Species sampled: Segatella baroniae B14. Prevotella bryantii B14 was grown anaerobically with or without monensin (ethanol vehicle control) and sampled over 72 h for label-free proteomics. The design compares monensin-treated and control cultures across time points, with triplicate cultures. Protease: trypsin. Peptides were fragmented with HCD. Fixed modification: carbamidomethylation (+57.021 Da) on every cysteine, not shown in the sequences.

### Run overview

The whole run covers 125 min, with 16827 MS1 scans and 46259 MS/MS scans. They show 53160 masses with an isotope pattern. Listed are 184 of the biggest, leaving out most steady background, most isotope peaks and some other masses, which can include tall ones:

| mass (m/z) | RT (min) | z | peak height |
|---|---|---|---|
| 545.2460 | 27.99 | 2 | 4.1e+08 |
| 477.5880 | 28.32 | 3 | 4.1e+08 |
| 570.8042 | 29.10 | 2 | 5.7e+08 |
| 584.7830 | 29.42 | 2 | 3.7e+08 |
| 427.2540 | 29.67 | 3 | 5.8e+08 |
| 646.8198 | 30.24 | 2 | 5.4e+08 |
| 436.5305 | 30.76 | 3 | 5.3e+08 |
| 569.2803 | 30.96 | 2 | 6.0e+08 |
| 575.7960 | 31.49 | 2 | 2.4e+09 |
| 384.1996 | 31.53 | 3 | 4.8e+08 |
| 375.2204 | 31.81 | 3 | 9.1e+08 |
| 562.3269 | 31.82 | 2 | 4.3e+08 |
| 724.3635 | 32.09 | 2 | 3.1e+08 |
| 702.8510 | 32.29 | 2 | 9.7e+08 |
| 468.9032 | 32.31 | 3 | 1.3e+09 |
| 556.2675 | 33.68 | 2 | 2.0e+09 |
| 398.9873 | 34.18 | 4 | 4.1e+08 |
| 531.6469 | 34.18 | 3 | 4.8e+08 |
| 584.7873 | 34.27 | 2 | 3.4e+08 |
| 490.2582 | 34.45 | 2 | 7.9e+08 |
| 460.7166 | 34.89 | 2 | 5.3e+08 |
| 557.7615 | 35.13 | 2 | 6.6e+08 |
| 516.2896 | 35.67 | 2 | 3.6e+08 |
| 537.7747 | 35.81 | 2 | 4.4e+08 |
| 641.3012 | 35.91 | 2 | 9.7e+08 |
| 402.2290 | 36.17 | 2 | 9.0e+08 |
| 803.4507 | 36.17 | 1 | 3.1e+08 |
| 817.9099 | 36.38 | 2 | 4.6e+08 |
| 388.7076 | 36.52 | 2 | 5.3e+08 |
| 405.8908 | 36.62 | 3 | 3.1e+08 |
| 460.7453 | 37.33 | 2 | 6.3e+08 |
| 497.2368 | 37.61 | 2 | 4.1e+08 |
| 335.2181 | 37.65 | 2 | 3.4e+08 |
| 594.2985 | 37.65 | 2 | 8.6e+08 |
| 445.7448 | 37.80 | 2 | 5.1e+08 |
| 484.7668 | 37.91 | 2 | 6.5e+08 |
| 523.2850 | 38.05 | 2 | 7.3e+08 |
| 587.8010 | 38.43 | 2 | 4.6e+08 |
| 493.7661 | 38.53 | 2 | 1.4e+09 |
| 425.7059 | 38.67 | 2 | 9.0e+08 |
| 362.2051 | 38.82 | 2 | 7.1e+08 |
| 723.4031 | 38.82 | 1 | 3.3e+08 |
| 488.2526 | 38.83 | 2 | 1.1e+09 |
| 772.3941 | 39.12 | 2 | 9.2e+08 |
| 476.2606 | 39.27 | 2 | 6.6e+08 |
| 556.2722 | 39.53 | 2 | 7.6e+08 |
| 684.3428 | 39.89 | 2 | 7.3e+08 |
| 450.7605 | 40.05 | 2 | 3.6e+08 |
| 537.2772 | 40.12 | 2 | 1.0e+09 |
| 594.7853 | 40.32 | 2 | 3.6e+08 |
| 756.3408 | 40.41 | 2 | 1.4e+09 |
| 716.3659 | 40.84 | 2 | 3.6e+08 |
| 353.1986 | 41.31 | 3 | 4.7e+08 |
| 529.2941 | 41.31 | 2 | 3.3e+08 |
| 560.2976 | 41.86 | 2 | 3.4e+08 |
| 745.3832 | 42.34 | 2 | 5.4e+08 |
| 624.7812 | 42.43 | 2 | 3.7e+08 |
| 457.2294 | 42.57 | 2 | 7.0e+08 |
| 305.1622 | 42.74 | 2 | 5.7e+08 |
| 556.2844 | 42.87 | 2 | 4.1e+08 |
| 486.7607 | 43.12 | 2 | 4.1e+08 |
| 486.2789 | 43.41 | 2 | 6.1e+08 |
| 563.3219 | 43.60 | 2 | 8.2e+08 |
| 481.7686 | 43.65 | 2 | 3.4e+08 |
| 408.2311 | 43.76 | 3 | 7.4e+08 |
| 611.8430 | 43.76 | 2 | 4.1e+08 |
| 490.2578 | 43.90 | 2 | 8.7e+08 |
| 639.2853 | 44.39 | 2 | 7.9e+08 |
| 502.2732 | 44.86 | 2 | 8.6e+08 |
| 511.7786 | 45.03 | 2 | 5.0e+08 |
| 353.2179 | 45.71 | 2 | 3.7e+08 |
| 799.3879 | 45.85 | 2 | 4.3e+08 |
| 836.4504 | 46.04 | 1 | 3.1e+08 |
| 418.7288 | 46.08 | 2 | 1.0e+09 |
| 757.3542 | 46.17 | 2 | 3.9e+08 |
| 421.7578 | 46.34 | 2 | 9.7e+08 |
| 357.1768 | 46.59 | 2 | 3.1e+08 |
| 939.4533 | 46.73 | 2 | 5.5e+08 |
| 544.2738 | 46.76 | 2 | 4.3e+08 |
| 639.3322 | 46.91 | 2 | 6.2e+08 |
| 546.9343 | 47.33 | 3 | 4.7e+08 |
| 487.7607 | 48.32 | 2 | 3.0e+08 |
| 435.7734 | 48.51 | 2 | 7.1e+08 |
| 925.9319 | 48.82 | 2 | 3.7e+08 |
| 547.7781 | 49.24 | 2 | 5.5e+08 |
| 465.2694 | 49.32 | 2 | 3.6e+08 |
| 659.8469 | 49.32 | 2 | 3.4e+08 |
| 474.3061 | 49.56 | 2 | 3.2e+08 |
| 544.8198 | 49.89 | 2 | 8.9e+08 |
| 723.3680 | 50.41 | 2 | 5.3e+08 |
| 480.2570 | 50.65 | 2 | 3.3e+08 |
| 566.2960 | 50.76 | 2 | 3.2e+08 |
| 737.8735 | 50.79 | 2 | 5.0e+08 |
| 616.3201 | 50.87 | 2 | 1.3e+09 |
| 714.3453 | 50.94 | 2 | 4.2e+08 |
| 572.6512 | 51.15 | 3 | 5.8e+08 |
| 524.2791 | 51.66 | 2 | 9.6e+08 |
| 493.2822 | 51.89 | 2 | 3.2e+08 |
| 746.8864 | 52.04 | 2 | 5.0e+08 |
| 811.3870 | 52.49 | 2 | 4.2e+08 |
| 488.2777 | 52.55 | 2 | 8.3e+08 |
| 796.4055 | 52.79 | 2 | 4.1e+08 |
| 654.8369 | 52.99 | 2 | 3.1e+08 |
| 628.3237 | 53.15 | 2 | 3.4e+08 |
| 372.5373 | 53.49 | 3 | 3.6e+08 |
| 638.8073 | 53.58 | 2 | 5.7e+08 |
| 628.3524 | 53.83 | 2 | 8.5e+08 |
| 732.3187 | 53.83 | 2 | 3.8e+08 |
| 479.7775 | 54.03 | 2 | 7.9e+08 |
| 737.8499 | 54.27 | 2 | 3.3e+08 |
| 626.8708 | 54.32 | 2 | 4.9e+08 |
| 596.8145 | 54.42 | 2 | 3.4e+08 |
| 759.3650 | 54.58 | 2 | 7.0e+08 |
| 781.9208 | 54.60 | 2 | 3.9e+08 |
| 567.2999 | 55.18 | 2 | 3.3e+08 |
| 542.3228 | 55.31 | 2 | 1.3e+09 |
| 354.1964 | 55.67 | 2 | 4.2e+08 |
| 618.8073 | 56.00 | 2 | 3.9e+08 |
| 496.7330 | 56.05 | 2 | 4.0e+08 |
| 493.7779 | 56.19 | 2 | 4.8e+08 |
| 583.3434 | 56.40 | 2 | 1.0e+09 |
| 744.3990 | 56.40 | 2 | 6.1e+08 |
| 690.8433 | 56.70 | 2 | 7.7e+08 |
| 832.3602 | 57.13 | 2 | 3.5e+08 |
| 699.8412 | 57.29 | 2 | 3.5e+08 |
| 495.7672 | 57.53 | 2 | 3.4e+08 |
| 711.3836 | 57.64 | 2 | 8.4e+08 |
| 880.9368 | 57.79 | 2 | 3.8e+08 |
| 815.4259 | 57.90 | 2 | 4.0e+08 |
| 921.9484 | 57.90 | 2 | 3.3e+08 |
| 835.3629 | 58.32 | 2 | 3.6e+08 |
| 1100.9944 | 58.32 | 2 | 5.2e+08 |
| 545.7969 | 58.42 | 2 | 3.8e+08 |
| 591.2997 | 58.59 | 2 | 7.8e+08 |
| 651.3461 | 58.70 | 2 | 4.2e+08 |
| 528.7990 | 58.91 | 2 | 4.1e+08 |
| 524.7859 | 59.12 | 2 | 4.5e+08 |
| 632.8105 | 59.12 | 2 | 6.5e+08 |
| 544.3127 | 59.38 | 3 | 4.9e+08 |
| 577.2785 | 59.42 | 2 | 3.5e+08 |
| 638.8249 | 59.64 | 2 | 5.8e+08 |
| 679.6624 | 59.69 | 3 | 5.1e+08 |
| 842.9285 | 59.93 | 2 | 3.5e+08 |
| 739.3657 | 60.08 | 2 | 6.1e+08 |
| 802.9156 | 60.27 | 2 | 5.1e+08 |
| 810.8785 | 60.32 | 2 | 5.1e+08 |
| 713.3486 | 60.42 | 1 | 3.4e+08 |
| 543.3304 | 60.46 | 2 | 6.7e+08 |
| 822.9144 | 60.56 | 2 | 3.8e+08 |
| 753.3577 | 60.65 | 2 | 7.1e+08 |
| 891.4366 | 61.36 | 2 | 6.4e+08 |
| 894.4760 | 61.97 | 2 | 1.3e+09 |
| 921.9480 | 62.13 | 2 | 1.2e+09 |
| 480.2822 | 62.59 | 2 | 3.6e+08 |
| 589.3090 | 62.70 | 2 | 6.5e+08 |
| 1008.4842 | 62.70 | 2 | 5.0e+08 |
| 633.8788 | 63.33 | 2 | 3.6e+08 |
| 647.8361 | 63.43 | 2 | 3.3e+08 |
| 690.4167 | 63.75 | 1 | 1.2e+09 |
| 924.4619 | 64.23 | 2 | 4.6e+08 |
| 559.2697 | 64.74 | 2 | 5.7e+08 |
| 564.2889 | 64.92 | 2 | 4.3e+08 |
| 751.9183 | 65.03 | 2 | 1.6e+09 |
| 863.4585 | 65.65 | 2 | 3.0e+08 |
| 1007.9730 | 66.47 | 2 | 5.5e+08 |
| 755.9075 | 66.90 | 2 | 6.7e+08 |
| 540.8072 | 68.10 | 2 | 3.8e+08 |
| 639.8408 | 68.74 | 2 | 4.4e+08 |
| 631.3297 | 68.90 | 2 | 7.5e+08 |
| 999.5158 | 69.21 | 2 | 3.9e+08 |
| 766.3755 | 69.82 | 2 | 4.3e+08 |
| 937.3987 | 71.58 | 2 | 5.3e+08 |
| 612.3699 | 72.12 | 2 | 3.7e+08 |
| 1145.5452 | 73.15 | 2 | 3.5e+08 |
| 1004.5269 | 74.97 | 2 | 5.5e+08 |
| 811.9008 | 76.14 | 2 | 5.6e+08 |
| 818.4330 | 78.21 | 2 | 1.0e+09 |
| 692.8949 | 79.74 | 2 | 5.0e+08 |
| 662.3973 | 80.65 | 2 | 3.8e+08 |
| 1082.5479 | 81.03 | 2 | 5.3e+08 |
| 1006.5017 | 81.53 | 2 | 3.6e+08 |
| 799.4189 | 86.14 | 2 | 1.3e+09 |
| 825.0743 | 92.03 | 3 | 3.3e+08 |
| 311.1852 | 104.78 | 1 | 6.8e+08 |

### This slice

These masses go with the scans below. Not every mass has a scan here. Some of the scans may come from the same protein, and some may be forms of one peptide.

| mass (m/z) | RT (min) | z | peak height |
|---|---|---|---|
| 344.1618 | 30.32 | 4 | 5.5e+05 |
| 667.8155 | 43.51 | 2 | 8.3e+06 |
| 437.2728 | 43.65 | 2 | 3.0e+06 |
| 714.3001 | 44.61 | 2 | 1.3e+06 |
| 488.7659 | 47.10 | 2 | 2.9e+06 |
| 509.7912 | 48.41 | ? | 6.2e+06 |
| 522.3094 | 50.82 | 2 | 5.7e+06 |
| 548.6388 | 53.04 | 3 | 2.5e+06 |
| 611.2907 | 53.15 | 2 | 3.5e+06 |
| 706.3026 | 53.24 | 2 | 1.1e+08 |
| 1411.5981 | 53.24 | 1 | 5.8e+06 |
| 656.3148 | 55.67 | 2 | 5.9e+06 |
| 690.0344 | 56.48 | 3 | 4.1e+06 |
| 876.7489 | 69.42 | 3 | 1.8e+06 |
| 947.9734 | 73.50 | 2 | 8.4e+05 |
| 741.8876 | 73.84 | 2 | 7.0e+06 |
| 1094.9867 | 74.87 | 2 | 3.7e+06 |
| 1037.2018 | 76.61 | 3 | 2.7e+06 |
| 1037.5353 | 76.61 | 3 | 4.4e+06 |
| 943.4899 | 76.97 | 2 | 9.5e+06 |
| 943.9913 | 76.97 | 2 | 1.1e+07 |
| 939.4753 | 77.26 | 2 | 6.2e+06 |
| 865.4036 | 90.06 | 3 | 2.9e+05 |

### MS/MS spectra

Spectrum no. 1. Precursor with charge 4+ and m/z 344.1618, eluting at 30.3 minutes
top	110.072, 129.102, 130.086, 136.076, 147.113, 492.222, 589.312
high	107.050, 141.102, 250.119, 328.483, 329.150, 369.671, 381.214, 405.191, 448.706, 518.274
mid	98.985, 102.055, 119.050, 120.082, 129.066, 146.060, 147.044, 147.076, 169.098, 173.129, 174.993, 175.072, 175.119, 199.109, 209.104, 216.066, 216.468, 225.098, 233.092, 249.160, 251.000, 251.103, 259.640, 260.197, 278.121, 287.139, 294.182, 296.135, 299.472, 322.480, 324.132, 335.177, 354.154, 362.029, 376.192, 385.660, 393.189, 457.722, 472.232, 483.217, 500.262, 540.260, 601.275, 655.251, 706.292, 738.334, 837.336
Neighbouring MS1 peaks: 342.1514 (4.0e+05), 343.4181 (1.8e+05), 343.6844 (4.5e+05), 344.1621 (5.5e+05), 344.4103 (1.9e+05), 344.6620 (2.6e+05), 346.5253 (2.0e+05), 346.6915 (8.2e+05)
Proposed peptide: NYISSAHEHGMK
Certainty: confident
From: Cycloisomaltooligosaccharide glucanotransferase (PBR_0845, D8E0M0, Segatella baroniae)
What each peak is: y1-18 129.102, imm. H 110.072, imm. Y 136.076, y1 147.113, y9^2 492.222, y1-17 130.086, y8^2 448.706, y6^2 369.671, y7^2 405.191, a2 250.119, y9^3 328.483, y3 335.177, y5 601.275, int AH 209.104, y4 472.232, int SAH 296.135, int SS 175.072, int SS-28 147.076, y9-18^2 483.217, y6 738.334, int EHG 324.132, y8^3 299.472, imm. E 102.055

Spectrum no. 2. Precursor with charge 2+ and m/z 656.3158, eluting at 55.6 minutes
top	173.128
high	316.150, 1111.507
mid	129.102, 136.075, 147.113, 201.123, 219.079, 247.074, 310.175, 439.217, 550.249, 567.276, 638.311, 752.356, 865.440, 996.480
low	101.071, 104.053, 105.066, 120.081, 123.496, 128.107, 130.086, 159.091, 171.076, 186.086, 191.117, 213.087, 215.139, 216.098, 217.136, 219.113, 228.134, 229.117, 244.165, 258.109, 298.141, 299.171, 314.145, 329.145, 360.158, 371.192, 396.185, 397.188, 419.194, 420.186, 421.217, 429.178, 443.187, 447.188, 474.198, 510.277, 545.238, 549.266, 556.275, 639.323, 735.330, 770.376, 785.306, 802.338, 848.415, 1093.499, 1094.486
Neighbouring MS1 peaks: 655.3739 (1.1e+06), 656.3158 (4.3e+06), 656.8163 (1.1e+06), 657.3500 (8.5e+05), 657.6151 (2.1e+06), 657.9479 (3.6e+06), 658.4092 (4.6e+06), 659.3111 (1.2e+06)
Proposed peptide: SIDMLNAQEYK
Certainty: confident
From: TonB-dependent receptor, plug (PBR_0181, D8DZX4, Segatella baroniae)
What each peak is: a2 173.128, b3 316.150, y9 1111.507, y6 752.356, b2 201.123, y7 865.440, y5 638.311, y8 996.480, y2 310.175, y1 147.113, y1-18 129.102, int DM 247.074, y4 567.276, y3 439.217, int DM-28 219.079, imm. Y 136.075, y4-17 550.249, y1-17 130.086, int NAQE 443.187, b4 447.188, y6-17 735.330, y9-17 1094.486, int IDM 360.158, int NAQ 314.145, b4-18 429.178, y4-18 549.266, int AQE 329.145, int QE 258.109, int LN 228.134, int ID 229.117, imm. M 104.053, int DMLN 474.198, y7-17 848.415, int LNA 299.171, a4 419.194, imm. Q 101.071, y9-18 1093.499, int NA 186.086, b3-18 298.141

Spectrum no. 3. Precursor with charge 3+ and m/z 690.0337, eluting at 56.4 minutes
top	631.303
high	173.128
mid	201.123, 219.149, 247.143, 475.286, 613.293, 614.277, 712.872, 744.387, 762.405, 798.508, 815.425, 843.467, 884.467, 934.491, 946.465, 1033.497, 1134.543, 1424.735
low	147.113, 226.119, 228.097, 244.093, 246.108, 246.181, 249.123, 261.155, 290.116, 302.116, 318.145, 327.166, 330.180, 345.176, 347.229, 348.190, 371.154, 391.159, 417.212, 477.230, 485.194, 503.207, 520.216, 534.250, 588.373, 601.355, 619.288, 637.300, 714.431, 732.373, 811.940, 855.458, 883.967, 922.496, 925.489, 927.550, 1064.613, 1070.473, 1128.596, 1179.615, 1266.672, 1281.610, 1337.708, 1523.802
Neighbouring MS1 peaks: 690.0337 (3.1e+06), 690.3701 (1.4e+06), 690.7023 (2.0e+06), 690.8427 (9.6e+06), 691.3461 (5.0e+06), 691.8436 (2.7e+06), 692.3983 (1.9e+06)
Proposed peptide: TVTGSVVSASDHEPLIGATVK
Certainty: confident
From: TonB-dependent receptor, plug (PBR_0181, D8DZX4, Segatella baroniae)
What each peak is: a2 173.128, y19^2 934.491, y8 798.508, b2 201.123, y15^2 762.405, y14^2 712.872, y14 1424.735, y5 475.286, y18^2 isotope 884.467, y18^2 883.967, y12 1266.672, y10 1064.613, int TGS-18 228.097, y9 927.550, y16^2 811.940, int VTGS 345.176, y19-18^2 925.489, y17^2 855.458, y1 147.113, int TGS 246.108, y13 1337.708, y15 1523.802, y6 588.373, y3 347.229, y2 246.181
Probably mixed in: VFTSMAIPGSENK [z=2] - b2 247.143, y2 261.155, b3 348.190, y4 477.230, y5 534.250, y6 631.303, b6 637.300, y7 744.387, y8 815.425, y9 946.465, y10 1033.497, y11 1134.543, y12 1281.610

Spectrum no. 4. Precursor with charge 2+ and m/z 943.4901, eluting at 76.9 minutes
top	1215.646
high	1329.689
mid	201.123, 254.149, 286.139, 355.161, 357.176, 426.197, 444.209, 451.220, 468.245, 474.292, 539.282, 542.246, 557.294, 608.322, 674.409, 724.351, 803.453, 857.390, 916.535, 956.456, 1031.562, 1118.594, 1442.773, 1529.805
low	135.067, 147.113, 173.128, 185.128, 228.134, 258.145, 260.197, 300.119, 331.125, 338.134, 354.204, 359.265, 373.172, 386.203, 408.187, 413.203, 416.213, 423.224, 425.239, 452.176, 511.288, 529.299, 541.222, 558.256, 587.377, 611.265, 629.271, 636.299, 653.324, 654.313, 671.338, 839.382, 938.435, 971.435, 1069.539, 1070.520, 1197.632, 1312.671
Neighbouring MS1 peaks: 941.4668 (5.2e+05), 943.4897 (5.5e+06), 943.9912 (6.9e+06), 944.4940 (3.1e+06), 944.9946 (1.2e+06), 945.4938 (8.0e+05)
Proposed peptide: GDIASLNPSDIESIDVLK
Certainty: confident
From: TonB-dependent receptor, plug (PBR_0181, D8DZX4, Segatella baroniae)
What each peak is: y11 1215.646, y12 1329.689, b3 286.139, y6 674.409, b5-18 426.197, y14 1529.805, y4 474.292, b5 444.209, y7 803.453, y8 916.535, y13 1442.773, y11^2 608.322, b6-18 539.282, y10 1118.594, int PSDIE 542.246, b4 357.176, y9 1031.562, int SL 201.123, b6 557.294, y12-17 1312.671, y11-18 1197.632, y2 260.197, int PSD 300.119, b7-17 654.313, int SL-28 173.128, a5 416.213, b7-18 653.324, a6 529.299, b7 671.338, int IA 185.128, int PSDI 413.203, y5 587.377, int LN 228.134, y1 147.113, int ASLN 386.203, y3 359.265, a3 258.145

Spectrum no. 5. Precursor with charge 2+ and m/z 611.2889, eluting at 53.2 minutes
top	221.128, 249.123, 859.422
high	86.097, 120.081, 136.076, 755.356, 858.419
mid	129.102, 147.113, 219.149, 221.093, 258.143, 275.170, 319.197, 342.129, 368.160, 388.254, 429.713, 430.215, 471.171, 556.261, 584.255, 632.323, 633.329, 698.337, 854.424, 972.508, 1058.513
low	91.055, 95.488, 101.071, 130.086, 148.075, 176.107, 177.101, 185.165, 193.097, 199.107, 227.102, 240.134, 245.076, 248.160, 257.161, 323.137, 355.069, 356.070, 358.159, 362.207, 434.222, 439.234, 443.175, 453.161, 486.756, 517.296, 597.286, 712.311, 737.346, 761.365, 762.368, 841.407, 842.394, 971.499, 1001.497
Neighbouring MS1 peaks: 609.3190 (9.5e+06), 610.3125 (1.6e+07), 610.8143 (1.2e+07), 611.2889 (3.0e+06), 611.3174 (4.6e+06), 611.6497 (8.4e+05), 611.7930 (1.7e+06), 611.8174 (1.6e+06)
Proposed peptide: YGFVGTYDATK
Certainty: probable
From: Cycloisomaltooligosaccharide glucanotransferase (PBR_0845, D8E0M0, Segatella baroniae)
What each peak is: imm. F 120.081, y7 755.356, imm. Y 136.076, y8 854.424, b3 368.160, b2 221.093, y1-18 129.102, y1 147.113, y10 1058.513, y6 698.337, y3 319.197, int VGT 258.143, y7-18 737.346, y5 597.286, y4 434.222, y1-17 130.086, y2 248.160, a2 193.097, y9 1001.497, int VGT-18 240.134
Probably mixed in: TFIPEDEIQK [z=2] - b2 249.123, y2 275.170, b3 362.207, y3 388.254, y4 517.296, y5 632.323, y6 761.365, y7 858.419, y8 971.499

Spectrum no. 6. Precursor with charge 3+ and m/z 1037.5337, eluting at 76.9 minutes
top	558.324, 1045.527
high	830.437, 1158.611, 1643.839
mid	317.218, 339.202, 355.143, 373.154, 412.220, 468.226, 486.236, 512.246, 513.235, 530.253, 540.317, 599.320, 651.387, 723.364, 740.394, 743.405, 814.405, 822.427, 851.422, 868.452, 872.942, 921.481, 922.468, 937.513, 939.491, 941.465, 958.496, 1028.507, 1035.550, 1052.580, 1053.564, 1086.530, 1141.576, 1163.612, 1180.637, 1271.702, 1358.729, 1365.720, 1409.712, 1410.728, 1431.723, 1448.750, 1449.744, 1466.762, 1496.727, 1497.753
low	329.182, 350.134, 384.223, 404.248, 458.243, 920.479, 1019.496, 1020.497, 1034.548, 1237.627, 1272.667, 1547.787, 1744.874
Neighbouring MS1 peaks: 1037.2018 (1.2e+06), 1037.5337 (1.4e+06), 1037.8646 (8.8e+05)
Proposed peptide: LNTSNPLQALQGQTPGMSIISQSGQPGSGLK selected as M+1
Certainty: confident
From: TonB-dependent receptor, plug (PBR_0181, D8DZX4, Segatella baroniae)
What each peak is: y6 558.324, y11 1045.527, y12 1158.611, y9 830.437, y17 1643.839, y8 743.405, y17^2 822.427, y14 1358.729, y10 958.496, b14 1466.762, b9 939.491, y13 1271.702, int PGMSII 599.320, b11 1180.637, y10-17 941.465, b8 868.452, b5-18 512.246, b10 1052.580, int PLQ 339.202, b9-17 922.468, b8-17 851.422, b14-17 1449.744, b5 530.253, b14-18 1448.750, y11-17 1028.507, int PGMSI 486.236, int PLQALQ 651.387, b10-17 1035.550, b13 1365.720, b7 740.394, b11-17 1163.612, y6-18 540.317, int SNPL 412.220, b5-17 513.235, int PGMS 373.154, y12-17 1141.576, b9-18 921.481, b7-17 723.364, y3 317.218, y18^2 872.942, y18 1744.874, b3 329.182, y4 404.248

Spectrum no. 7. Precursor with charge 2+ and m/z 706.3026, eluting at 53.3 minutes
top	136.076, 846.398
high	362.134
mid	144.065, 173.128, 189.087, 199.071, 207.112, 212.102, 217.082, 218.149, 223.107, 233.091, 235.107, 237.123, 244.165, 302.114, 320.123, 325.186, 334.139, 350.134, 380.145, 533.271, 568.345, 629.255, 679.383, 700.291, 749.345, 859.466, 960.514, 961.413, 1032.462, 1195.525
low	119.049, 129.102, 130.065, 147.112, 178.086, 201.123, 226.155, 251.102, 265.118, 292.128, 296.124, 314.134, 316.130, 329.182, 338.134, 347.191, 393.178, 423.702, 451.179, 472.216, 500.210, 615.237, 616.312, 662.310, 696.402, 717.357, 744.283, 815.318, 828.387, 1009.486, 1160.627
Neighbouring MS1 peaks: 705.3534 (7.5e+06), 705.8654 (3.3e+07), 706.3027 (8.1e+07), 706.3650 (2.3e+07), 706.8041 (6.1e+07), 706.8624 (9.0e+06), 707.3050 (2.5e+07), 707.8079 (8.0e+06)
Proposed peptide: DTYADPSEWEAK
Certainty: confident
From: Phosphoenolpyruvate carboxykinase (ATP) (pckA, D8DZS4, Segatella baroniae)
What each peak is: imm. Y 136.076, y7 846.398, b3-18 362.134, y9 1032.462, int YAD 350.134, a2 189.087, y4 533.271, b2 217.082, int YA-28 207.112, b3 380.145, int YA 235.107, int PSEWE 629.255, y10 1195.525, b2-18 199.071, y2 218.149, int TY-28 237.123, int PSEWEA 700.291, y6 749.345, int PSE 314.134, y7^2 423.702, int PSEW 500.210, b4 451.179, y1 147.112, y3 347.191, y1-18 129.102, y5 662.310, int TY 265.118, y7-18 828.387, y3-18 329.182, int PSE-18 296.124, int EW 316.130, y2-17 201.123
Probably mixed in: YSSITYQPNIPK [z=2] - y2 244.165, b2 251.102, b3 338.134, y5 568.345, y6 696.402, y7 859.466, y8 960.514, y10 1160.627

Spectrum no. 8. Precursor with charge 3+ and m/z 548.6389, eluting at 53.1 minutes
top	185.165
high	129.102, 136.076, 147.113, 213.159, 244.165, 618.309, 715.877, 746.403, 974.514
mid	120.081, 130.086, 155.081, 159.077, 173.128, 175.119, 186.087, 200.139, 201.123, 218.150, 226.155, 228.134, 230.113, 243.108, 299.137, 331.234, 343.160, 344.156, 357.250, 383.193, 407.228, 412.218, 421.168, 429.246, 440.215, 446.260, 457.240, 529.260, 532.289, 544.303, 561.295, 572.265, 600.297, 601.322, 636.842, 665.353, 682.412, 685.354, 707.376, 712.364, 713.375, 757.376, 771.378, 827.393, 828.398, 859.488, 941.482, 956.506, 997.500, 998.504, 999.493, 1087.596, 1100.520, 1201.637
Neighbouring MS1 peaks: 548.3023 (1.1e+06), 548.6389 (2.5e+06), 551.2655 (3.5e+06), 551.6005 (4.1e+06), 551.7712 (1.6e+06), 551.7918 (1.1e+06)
Proposed peptide: LVTGANIDIKGDDIAK selected as M+1
Certainty: confident
From: TonB-dependent receptor, plug (PBR_0181, D8DZX4, Segatella baroniae)
What each peak is: a2 185.165, y9 974.514, y6 618.309, y1-18 129.102, y14^2 715.877, y1 147.113, y7 746.403, b2 213.159, int TG 159.077, int TGAN 344.156, y2 218.150, y1-17 130.086, y8 859.488, y13^2 665.353, y11^2 601.322, y3 331.234, y2-17 201.123, y10 1087.596, y6-18 600.297, y2-18 200.139, int TGA 230.113, y4 446.260, y12^2 636.842, int GAN 243.108, b14^2 713.375, int AN 186.087, y9-18 956.506, int NI 228.134, int NID 343.160, y11 1201.637, y10^2 544.303

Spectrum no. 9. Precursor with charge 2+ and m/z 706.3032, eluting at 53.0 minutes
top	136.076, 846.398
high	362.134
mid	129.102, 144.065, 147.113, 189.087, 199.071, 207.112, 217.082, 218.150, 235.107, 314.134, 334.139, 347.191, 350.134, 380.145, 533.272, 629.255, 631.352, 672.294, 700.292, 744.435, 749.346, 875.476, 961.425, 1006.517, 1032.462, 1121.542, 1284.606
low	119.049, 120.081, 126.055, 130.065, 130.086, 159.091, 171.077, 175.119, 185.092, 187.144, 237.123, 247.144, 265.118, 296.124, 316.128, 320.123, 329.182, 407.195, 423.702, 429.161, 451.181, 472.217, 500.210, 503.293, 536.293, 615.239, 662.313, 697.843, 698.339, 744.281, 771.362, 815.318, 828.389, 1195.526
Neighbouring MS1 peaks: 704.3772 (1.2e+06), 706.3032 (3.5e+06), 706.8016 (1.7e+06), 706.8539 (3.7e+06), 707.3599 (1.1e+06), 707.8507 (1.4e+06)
Same precursor as scan 7 and at about the same time. Shared peaks include that scan's y3, y4, y5, y6, y7, y7^2, y9 and y10.
Proposed peptide: DTYADPSEWEAK
Certainty: confident
From: Phosphoenolpyruvate carboxykinase (ATP) (pckA, D8DZS4, Segatella baroniae)
What each peak is: imm. Y 136.076, y7 846.398, b3-18 362.134, y8 961.425, y1-18 129.102, y9 1032.462, int YAD 350.134, a2 189.087, b2 217.082, y4 533.272, int YA-28 207.112, int YA 235.107, b3 380.145, int PSEWE 629.255, y2 218.150, b2-18 199.071, y1 147.113, y3 347.191, y6 749.346, int PSEWEA 700.292, int PSE 314.134, int PSEW 500.210, y10 1195.526, y3-18 329.182, y7^2 423.702, b4 451.181, int TY-28 237.123, imm. W 159.091, y5 662.313, y7-18 828.389, int PSE-18 296.124, y1-17 130.086, int EW 316.128, int PS 185.092, int DPSE 429.161, int TY 265.118
Probably mixed in: KYDMMIQTINR [z=2] - y1 175.119, b3 407.195, y4 503.293, y5 631.352, y6 744.435, y7 875.476, y8 1006.517, y9 1121.542, y10 1284.606

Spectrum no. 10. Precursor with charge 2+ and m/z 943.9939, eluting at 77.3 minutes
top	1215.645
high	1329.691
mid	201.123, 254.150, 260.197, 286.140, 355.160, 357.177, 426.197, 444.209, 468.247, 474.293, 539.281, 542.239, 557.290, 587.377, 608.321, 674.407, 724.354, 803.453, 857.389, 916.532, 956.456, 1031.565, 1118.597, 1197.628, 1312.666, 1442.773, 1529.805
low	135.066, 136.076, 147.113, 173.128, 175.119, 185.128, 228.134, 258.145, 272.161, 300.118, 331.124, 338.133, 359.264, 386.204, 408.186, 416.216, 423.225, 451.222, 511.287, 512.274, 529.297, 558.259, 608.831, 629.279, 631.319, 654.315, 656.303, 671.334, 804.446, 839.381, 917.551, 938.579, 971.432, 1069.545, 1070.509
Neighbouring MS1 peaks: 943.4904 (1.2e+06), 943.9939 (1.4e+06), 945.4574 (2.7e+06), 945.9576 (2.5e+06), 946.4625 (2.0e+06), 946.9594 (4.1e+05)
Proposed peptide: GDIASLNPSDIESIDVLK selected as M+1
Certainty: confident
From: TonB-dependent receptor, plug (PBR_0181, D8DZX4, Segatella baroniae)
What each peak is: y11 1215.645, y12 1329.691, b3 286.140, y6 674.407, y14 1529.805, b5-18 426.197, y7 803.453, y4 474.293, y13 1442.773, b5 444.209, y8 916.532, b6-18 539.281, y10 1118.597, b4 357.177, y11^2 608.321, int SL 201.123, y9 1031.565, y5 587.377, y2 260.197, int IAS-18 254.150, b6 557.290, y12-17 1312.666, y11-18 1197.628, a5 416.216, int PSDIES 629.279, int LN 228.134, int IA 185.128, b7-17 654.315, y3 359.264, b7 671.334, int PSD 300.118, a6 529.297, int IAS 272.161, int ASLN 386.204, y1 147.113, int SL-28 173.128, a3 258.145

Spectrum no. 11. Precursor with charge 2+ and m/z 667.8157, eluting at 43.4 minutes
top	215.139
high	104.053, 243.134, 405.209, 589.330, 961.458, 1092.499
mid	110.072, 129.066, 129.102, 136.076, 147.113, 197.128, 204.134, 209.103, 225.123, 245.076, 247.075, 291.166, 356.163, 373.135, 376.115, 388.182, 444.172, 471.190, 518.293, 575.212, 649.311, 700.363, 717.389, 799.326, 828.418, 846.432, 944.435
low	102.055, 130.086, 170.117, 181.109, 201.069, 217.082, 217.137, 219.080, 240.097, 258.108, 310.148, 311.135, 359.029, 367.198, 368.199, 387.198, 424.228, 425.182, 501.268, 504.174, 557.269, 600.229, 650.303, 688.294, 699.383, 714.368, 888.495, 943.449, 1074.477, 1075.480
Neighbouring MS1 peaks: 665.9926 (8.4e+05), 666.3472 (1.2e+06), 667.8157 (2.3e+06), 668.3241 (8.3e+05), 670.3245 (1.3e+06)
Proposed peptide: EIMDEQAINSGK
Certainty: confident
From: TonB-dependent receptor, plug (PBR_0181, D8DZX4, Segatella baroniae)
What each peak is: a2 215.139, y4 405.209, y9 961.458, y10 1092.499, y6 589.330, imm. M 104.053, b2 243.134, y5 518.293, int MD 247.075, y8 846.432, y7 717.389, y3 291.166, y7-17 700.363, y2 204.134, int DE 245.076, int DEQA 444.172, b2-18 225.123, y4-17 388.182, int MDE 376.115, b4-18 471.190, y8-18 828.418, y1-18 129.102, b3-18 356.163, int DEQ 373.135, y1 147.113, y9-17 944.435, b7-18 799.326, int MD-28 219.080, y7-18 699.383, a1 102.055, y10-17 1075.480, b5-18 600.229, int MDEQ 504.174, y9-18 943.449, y1-17 130.086, y4-18 387.198, int EQ-18 240.097, int EQ 258.108, int DE-28 217.082, y5-17 501.268

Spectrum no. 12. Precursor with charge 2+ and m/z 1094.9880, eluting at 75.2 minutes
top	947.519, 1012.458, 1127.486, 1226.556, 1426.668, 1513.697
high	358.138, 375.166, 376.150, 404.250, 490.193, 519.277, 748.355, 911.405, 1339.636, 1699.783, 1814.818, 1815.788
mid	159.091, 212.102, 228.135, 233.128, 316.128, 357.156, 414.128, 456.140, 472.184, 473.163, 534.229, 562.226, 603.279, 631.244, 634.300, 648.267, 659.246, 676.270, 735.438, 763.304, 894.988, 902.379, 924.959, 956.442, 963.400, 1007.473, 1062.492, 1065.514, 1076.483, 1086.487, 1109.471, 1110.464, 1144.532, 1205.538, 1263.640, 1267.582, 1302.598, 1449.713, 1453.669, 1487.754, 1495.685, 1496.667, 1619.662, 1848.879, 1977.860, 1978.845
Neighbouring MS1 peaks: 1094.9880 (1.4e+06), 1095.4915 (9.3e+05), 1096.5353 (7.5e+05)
Proposed peptide: NPYDWSSLVDTYNDDGSLK
Certainty: confident
From: TonB-dependent receptor, plug (PBR_0181, D8DZX4, Segatella baroniae)
What each peak is: y10 1127.486, y11 1226.556, y14 1513.697, y13 1426.668, y9 1012.458, b4 490.193, y12 1339.636, y16 1814.818, y15 1699.783, int PYD 376.150, y4 404.250, y8 911.405, b3-17 358.138, b3 375.166, y5 519.277, y7 748.355, b3-18 357.156, b2 212.102, b4-17 473.163, imm. W 159.091, b5-17 659.246, y6 634.300, precursor-17^2 1086.487, b5 676.270, y10-17 1110.464, y14-18 1495.685, y10-18 1109.471, y14-17 1496.667, b6 763.304, b4-18 472.184, b9 1062.492, y17 1977.860, int PYDW 562.226

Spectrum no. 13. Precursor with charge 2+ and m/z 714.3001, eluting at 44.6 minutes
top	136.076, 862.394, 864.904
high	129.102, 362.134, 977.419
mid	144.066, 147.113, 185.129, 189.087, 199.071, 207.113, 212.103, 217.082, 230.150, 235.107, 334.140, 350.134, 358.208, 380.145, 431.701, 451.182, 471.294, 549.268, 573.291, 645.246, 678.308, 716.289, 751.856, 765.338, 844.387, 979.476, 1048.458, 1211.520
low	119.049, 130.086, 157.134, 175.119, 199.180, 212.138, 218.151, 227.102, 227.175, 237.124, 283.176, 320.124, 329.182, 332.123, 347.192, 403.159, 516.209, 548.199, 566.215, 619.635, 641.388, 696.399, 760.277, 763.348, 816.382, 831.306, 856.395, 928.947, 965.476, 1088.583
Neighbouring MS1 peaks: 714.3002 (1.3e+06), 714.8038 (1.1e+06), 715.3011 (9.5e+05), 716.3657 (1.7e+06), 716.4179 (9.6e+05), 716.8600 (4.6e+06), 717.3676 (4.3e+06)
Relative to scan 9, the neutral mass is about 15.99 Da heavier. Shared peaks include that scan's b2, b3, b4, y1, y2 and y3. Moved by the same mass, divided by the ion's charge: that scan's y4 to 549.268, y5 to 678.308, y6 to 765.338, y7 to 862.394, y7^2 to 431.701.
Proposed peptide: DTYADPSEW[+15.9949]EAK
Certainty: probable
From: Phosphoenolpyruvate carboxykinase (ATP) (pckA, D8DZS4, Segatella baroniae)
What each peak is: y7 862.394, imm. Y 136.076, b3-18 362.134, y8 977.419, y1-18 129.102, y9 1048.458, int YAD 350.134, b3 380.145, a2 189.087, b2 217.082, int YA 235.107, int YA-28 207.113, y4 549.268, b6-18 645.246, y6 765.338, y10 1211.520, int PSEW[+15.9949]EA 716.289, y7-18 844.387, b4 451.182, y1 147.113, b2-18 199.071, y7^2 431.701, y5 678.308, int EW[+15.9949] 332.123, int PSEW[+15.9949] 516.209, y2 218.151, y3 347.192, y1-17 130.086, b5-18 548.199, int W[+15.9949]EA 403.159, b5 566.215, y3-18 329.182

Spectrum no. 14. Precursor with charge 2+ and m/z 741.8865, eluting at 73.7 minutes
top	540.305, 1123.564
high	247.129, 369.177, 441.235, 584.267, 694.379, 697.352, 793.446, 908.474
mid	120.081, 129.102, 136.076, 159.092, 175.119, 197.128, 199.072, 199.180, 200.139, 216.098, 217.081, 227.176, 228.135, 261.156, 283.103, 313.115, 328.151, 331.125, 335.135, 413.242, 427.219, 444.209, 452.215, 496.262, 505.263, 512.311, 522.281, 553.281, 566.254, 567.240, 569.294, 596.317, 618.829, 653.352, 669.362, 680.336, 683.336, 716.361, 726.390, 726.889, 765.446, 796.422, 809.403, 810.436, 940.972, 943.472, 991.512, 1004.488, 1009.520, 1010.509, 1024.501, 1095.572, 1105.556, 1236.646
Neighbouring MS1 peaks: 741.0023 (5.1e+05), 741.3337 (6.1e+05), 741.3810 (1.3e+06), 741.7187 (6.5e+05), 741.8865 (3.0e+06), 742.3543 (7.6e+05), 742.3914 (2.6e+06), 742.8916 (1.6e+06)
Proposed peptide: VPTELPGVDTNILD
Certainty: probable
From: Phosphoenolpyruvate carboxykinase (ATP) (pckA, D8DZS4, Segatella baroniae)
What each peak is: b11 1123.564, b5 540.305, b8 793.446, y2 247.129, b9 908.474, int PGVDTN 584.267, b7 694.379, int PTEL 441.235, int PGVD 369.177, b12 1236.646, b10-18 991.512, b4 427.219, b11-18 1105.556, b10 1009.520, a5 512.311, int DTN 331.125, int PTE 328.151, int TN 216.098, int DT-18 199.072, y9 943.472, int DTNI 444.209, int DTN-18 313.115, b2 197.128, a8 765.446, int NI-28 200.139, int IL-28 199.180, a11 1095.572, int DT 217.081, int IL 227.176, int NI 228.135

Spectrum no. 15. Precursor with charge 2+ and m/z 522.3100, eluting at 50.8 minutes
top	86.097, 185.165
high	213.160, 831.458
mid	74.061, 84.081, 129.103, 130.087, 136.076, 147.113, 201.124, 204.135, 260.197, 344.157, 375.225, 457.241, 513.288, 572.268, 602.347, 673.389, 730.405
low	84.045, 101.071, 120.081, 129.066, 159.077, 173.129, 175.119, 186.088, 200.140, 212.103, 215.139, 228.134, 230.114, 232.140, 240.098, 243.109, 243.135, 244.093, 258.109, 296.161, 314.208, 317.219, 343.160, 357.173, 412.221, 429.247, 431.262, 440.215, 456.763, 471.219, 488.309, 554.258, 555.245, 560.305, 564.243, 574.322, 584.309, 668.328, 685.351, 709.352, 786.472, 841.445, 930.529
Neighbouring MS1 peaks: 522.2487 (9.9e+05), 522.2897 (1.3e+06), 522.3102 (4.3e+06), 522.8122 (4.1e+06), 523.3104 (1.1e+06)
Proposed peptide: LVTGANIDIK
Certainty: confident
From: TonB-dependent receptor, plug (PBR_0181, D8DZX4, Segatella baroniae)
What each peak is: imm. L/I 86.097, a2 185.165, y8 831.458, b2 213.160, y2 260.197, y7 730.405, y1 147.113, y1-18 129.103, y6 673.389, y3 375.225, imm. K-17 84.081, y1-17 130.087, int TGAN 344.157, imm. T 74.061, y5 602.347, int VT 201.124, int TG 159.077, int TGA 230.114, int VT-28 173.129, int NID 343.160, y4 488.309, int NI 228.134, y9-18^2 456.763, int TGA-18 212.103, int GAN 243.109, int GA-28 101.071, y9 930.529, int NI-28 200.140, b3 314.208, int GA 129.066, int AN 186.088

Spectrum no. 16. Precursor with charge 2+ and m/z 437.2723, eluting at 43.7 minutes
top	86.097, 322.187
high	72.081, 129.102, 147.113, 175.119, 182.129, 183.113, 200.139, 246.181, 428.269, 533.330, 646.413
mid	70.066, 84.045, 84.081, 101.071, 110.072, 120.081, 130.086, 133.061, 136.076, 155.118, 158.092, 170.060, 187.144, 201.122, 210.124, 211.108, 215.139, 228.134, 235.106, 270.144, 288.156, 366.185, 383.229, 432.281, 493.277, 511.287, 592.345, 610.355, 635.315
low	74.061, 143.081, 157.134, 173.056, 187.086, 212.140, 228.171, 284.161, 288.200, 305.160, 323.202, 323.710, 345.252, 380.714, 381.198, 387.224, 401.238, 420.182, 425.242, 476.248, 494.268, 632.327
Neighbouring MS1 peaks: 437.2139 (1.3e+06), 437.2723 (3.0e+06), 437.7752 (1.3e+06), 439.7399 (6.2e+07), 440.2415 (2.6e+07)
Proposed peptide: QVLTSVVK
Certainty: confident
From: Cycloisomaltooligosaccharide glucanotransferase (PBR_0845, D8E0M0, Segatella baroniae)
What each peak is: imm. L/I 86.097, imm. V 72.081, precursor-18^2 428.269, y5 533.330, y1 147.113, y1-18 129.102, y6 646.413, a2 200.139, y2 246.181, y1-17 130.086, y4 432.281, imm. K-17 84.081, b2-18 210.124, b5-18 511.287, imm. Q-17 84.045, b6-18 610.355, int LT 215.139, a1 101.071, int TSV 288.156, b2 228.134, b2-17 211.108, int TSV-18 270.144, int LT-28 187.144, imm. T 74.061, b4-17 425.242, y3 345.252, y2-18 228.171, int TSVV 387.224, y6^2 323.710, int VLTS 401.238

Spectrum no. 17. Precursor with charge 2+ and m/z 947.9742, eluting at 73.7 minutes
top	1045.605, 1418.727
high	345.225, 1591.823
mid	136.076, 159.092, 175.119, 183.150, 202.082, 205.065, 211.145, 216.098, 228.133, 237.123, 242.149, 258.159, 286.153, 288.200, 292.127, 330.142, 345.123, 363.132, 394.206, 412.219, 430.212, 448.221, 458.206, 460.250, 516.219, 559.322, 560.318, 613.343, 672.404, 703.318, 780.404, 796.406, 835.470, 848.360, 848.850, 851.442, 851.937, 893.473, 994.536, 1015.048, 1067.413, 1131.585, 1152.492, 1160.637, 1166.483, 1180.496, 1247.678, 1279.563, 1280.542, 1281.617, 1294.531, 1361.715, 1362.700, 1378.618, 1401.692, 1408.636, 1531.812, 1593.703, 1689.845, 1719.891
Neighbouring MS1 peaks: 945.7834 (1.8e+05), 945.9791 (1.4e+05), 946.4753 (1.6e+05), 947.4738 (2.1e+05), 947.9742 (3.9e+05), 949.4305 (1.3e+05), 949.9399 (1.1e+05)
Proposed peptide: GM[+15.9949]GTIGNSDPLYIVDGIR selected as M+1
Certainty: confident
From: TonB-dependent receptor, plug (PBR_0181, D8DZX4, Segatella baroniae)
What each peak is: y9 1045.605, y13 1418.727, y3 345.225, y6 672.404, imm. Y 136.076, y5 559.322, y11 1247.678, y10 1160.637, y7 835.470, b4-18 345.123, y1 175.119, y14 1531.812, b5-18 458.206, y12 1361.715, int PL-28 183.150, int PL 211.145, y4 460.250, b2 205.065, b4 363.132, int NS 202.082, y13-17 1401.692, b5-64 412.219, y2 288.200

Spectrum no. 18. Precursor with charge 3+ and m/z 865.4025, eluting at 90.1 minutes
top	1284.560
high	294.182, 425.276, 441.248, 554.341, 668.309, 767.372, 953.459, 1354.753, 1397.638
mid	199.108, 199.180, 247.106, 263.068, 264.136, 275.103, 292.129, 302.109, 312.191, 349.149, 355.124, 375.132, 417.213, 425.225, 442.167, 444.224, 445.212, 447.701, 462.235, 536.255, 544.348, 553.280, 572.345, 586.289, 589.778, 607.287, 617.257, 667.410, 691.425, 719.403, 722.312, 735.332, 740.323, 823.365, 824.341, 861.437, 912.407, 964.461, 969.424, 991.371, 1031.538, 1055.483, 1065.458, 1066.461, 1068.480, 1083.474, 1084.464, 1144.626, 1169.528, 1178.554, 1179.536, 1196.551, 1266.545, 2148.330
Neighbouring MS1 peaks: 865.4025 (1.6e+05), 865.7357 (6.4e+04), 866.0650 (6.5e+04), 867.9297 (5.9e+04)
Proposed peptide: QYGIYDTAGNLIDTDWVDQMFK selected as M+1
Certainty: confident
From: TonB-dependent receptor, plug (PBR_0181, D8DZX4, Segatella baroniae)
What each peak is: y10 1284.560, y5 668.309, y6 767.372, y7 953.459, y2 294.182, y11 1397.638, y9 1169.528, y8 1068.480, b11-17 1179.536, b10 1083.474, y4 553.280, b10-17 1066.461, b10-18 1065.458, y10-18 1266.545, b2 292.129, b4-17 445.212, b8 912.407, b9 969.424, b4-18 444.224, y4-17 536.255, b7-17 824.341, y3 425.225, b7-18 823.365, b11 1196.551, b6-18 722.312, b11-18 1178.554, a10 1055.483, a2 264.136, b4 462.235, b5-18 607.287, b3 349.149, b2-17 275.103, b6 740.323, int DQM 375.132

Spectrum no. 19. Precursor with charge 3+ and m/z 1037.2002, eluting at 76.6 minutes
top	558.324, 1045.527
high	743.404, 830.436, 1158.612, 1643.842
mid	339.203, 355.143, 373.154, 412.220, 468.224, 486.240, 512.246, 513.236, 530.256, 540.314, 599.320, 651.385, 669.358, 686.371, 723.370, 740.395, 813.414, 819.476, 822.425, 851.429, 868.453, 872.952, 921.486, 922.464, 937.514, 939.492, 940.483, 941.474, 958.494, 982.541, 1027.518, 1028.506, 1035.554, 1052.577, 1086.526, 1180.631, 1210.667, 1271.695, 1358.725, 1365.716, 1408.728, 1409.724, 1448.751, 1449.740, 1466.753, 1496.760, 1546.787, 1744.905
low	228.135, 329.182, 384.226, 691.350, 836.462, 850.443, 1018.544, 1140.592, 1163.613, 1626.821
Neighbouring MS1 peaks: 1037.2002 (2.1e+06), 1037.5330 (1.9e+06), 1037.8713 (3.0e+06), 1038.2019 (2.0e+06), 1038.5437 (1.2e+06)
Proposed peptide: LNTSNPLQALQGQTPGMSIISQSGQPGSGLK
Certainty: confident
From: TonB-dependent receptor, plug (PBR_0181, D8DZX4, Segatella baroniae)
What each peak is: y6 558.324, y11 1045.527, y12 1158.612, y17 1643.842, y9 830.436, y8 743.404, y17^2 822.425, y14 1358.725, y10 958.494, b14 1466.753, b8 868.453, b11 1180.631, y13 1271.695, b10 1052.577, int PGMSII 599.320, b9 939.492, b14-17 1449.740, b9-17 922.464, y10-17 941.474, b5-18 512.246, b5 530.256, b10-17 1035.554, int PGMSI 486.240, b8-17 851.429, y10-18 940.483, b13 1365.716, b7-17 723.370, int PLQALQ 651.385, int PLQ 339.203, b14-18 1448.751, y18^2 872.952, int PGMS 373.154, y7-17 669.358, y11-17 1028.506, y11-18 1027.518, y18 1744.905, b7 740.395, y6-18 540.314, y16 1546.787, b9-18 921.486, int SNPL 412.220, y9-17 813.414, b2 228.135, y12-18 1140.592, y17-17 1626.821, b11-17 1163.613, b3 329.182, b8-18 850.443

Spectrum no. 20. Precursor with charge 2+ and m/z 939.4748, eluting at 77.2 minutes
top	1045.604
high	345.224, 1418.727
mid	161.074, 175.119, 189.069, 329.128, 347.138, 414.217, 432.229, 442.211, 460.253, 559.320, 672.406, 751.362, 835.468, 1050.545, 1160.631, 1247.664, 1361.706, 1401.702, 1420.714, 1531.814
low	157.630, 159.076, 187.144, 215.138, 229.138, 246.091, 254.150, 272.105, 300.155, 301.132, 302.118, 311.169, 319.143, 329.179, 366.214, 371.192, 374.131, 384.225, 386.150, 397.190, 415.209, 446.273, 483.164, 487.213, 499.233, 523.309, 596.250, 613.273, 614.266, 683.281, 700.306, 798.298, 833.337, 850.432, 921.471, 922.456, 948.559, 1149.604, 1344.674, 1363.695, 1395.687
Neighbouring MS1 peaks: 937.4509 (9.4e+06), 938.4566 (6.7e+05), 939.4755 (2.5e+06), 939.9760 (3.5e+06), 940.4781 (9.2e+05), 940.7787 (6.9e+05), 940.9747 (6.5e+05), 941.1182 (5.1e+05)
Proposed peptide: GMGTIGNSDPLYIVDGIR
Certainty: confident
From: TonB-dependent receptor, plug (PBR_0181, D8DZX4, Segatella baroniae)
What each peak is: y9 1045.604, y13 1418.727, y3 345.224, y6 672.406, y11 1247.664, y5 559.320, b4-18 329.128, y10 1160.631, y7 835.468, y12 1361.706, b5-18 442.211, y4 460.253, b4 347.138, y14 1531.814, b2 189.069, y13-17 1401.702, y1 175.119, a2 161.074, b6-18 499.233, int GT 159.076, y8 948.559, int TI-28 187.144, int GTIG 329.179, b3 246.091, int TI 215.138, int GNSD 374.131, y9^2 523.309, a4 319.143, y12-17 1344.674, b7-18 613.273, b7-17 614.266, b8-18 700.306

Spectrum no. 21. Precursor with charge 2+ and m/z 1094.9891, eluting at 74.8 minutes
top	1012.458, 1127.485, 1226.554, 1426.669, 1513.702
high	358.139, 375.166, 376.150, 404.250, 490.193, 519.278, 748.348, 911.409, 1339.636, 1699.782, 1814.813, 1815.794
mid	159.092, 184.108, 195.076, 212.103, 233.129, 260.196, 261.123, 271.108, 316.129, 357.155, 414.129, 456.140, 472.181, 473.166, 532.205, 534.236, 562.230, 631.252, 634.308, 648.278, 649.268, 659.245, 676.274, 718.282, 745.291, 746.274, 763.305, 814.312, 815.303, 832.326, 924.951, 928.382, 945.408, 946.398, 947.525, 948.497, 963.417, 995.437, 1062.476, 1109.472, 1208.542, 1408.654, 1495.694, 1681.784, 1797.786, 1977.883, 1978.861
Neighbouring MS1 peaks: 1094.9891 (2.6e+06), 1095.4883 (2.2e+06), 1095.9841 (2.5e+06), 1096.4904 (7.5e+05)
Same precursor as scan 12 and at about the same time. Shared peaks include that scan's y10, y11, y12, y13, y14, y15, y16 and y17.
Proposed peptide: NPYDWSSLVDTYNDDGSLK
Certainty: confident
From: TonB-dependent receptor, plug (PBR_0181, D8DZX4, Segatella baroniae)
What each peak is: y10 1127.485, y14 1513.702, y11 1226.554, y13 1426.669, y9 1012.458, b4 490.193, int PYD 376.150, y15 1699.782, y16 1814.813, y12 1339.636, y7 748.348, y4 404.250, b3 375.166, y8 911.409, y5 519.278, b3-17 358.139, b3-18 357.155, b4-17 473.166, b5-17 659.245, imm. W 159.092, y6 634.308, b5 676.274, a5 648.278, b2 212.103, b6 763.305, y14-18 1495.694, b2-17 195.076, y17 1977.883, int PYDW 562.230, b8-18 945.408, y10-18 1109.472, int PY-28 233.129, b7-18 832.326, y11-18 1208.542, b8 963.417, b4-18 472.181, a2 184.108, y16-17 1797.786, b8-17 946.398, y9-17 995.437, b6-17 746.274, y15-18 1681.784, y2 260.196, y13-18 1408.654, int PY 261.123, b6-18 745.291

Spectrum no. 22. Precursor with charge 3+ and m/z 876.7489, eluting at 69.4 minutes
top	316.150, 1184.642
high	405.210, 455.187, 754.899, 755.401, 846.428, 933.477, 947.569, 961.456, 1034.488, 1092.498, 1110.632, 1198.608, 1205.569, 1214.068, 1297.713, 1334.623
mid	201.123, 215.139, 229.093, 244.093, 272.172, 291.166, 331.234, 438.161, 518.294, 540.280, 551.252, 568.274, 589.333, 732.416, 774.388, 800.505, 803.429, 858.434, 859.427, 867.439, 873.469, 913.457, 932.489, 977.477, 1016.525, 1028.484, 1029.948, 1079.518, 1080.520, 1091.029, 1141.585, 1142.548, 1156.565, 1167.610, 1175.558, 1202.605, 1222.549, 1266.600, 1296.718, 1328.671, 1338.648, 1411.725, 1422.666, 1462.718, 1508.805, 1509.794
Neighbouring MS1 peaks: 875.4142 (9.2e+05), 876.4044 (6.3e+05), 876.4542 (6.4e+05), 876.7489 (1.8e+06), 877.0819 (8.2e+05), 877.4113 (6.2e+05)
Proposed peptide: SIDMLNAQEYKEIMDEQAINSGK selected as M+1
Certainty: confident
From: TonB-dependent receptor, plug (PBR_0181, D8DZX4, Segatella baroniae)
What each peak is: b3 316.150, y10 1092.498, y4 405.210, y18^2 1034.488, y9 961.456, y11 1205.569, y21^2 1214.068, y8 846.428, y12 1334.623, b2 201.123, y6 589.333, y17^2 977.477, y5 518.294, y19^2 1091.029, y3 291.166, y20^2 1156.565, b12 1422.666, y13 1462.718

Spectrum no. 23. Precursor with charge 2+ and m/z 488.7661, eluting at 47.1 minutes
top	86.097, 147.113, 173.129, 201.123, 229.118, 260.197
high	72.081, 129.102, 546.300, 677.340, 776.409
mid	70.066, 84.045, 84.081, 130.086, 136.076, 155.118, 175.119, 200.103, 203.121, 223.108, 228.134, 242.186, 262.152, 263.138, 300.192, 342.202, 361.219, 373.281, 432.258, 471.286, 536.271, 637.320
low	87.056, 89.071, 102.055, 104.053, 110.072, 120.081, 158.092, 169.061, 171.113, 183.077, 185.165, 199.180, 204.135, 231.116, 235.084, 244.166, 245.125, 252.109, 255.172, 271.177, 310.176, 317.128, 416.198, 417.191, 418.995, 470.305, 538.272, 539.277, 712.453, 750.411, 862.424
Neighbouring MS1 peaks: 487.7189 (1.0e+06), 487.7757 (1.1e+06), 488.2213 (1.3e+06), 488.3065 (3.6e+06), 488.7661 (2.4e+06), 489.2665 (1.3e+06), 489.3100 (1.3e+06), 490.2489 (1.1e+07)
Proposed peptide: SLVMNAVSR
Certainty: confident
From: Cycloisomaltooligosaccharide glucanotransferase (PBR_0845, D8E0M0, Segatella baroniae)
What each peak is: b2 201.123, imm. L/I 86.097, a2 173.129, y6 677.340, imm. V 72.081, y7 776.409, y5 546.300, y1 175.119, b3 300.192, int VM-28 203.121, y4 432.258, y3 361.219, y2 262.152, imm. N 87.056, int AV 171.113, int MNA 317.128, y2-17 245.125, int VM 231.116, imm. M 104.053, y1-17 158.092, int VMNA 416.198

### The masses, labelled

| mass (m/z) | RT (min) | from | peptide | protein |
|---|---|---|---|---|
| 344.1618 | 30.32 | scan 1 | NYISSAHEHGMK | Cycloisomaltooligosaccharide glucanotransferase (D8E0M0) |
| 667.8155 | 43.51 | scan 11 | EIMDEQAINSGK | TonB-dependent receptor, plug (D8DZX4) |
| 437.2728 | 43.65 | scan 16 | QVLTSVVK | Cycloisomaltooligosaccharide glucanotransferase (D8E0M0) |
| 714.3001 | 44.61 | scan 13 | DTYADPSEW[+15.9949]EAK | pckA |
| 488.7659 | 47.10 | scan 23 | SLVMNAVSR | Cycloisomaltooligosaccharide glucanotransferase (D8E0M0) |
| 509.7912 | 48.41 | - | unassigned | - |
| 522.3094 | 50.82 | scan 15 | LVTGANIDIK | TonB-dependent receptor, plug (D8DZX4) |
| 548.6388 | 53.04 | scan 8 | LVTGANIDIKGDDIAK selected as M+1 | TonB-dependent receptor, plug (D8DZX4) |
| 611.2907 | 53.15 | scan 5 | YGFVGTYDATK | Cycloisomaltooligosaccharide glucanotransferase (D8E0M0) |
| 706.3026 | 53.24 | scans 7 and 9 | DTYADPSEWEAK | pckA |
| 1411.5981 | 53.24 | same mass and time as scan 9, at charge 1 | DTYADPSEWEAK | pckA |
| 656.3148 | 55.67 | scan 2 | SIDMLNAQEYK | TonB-dependent receptor, plug (D8DZX4) |
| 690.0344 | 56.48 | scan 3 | TVTGSVVSASDHEPLIGATVK | TonB-dependent receptor, plug (D8DZX4) |
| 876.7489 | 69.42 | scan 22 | SIDMLNAQEYKEIMDEQAINSGK selected as M+1 | TonB-dependent receptor, plug (D8DZX4) |
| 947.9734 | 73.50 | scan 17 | GM[+15.9949]GTIGNSDPLYIVDGIR selected as M+1 | TonB-dependent receptor, plug (D8DZX4) |
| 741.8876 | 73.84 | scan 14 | VPTELPGVDTNILD | pckA |
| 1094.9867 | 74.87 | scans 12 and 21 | NPYDWSSLVDTYNDDGSLK | TonB-dependent receptor, plug (D8DZX4) |
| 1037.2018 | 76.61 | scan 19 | LNTSNPLQALQGQTPGMSIISQSGQPGSGLK | TonB-dependent receptor, plug (D8DZX4) |
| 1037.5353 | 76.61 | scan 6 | LNTSNPLQALQGQTPGMSIISQSGQPGSGLK selected as M+1 | TonB-dependent receptor, plug (D8DZX4) |
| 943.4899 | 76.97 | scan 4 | GDIASLNPSDIESIDVLK | TonB-dependent receptor, plug (D8DZX4) |
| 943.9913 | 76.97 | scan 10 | GDIASLNPSDIESIDVLK selected as M+1 | TonB-dependent receptor, plug (D8DZX4) |
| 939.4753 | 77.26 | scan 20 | GMGTIGNSDPLYIVDGIR | TonB-dependent receptor, plug (D8DZX4) |
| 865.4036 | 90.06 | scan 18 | QYGIYDTAGNLIDTDWVDQMFK selected as M+1 | TonB-dependent receptor, plug (D8DZX4) |

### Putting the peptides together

- Scans 1, 5, 16 and 23: 4 peptides of Cycloisomaltooligosaccharide glucanotransferase (PBR_0845, D8E0M0, Segatella baroniae). These scans cover residues 139-149, 200-219 and 336-344 of its 593 residues.
- Scans 2, 3, 4, 6, 8, 10, 11, 12, 15, 17, 18, 19, 20, 21 and 22: 11 peptides of TonB-dependent receptor, plug (PBR_0181, D8DZX4, Segatella baroniae). These scans cover residues 15-35, 106-152, 157-192 and 237-300 of its 1044 residues.
- Scans 7, 9, 13 and 14: 2 peptides of Phosphoenolpyruvate carboxykinase (ATP) (pckA, D8DZS4, Segatella baroniae). These scans cover residues 478-491 and 494-505 of its 536 residues.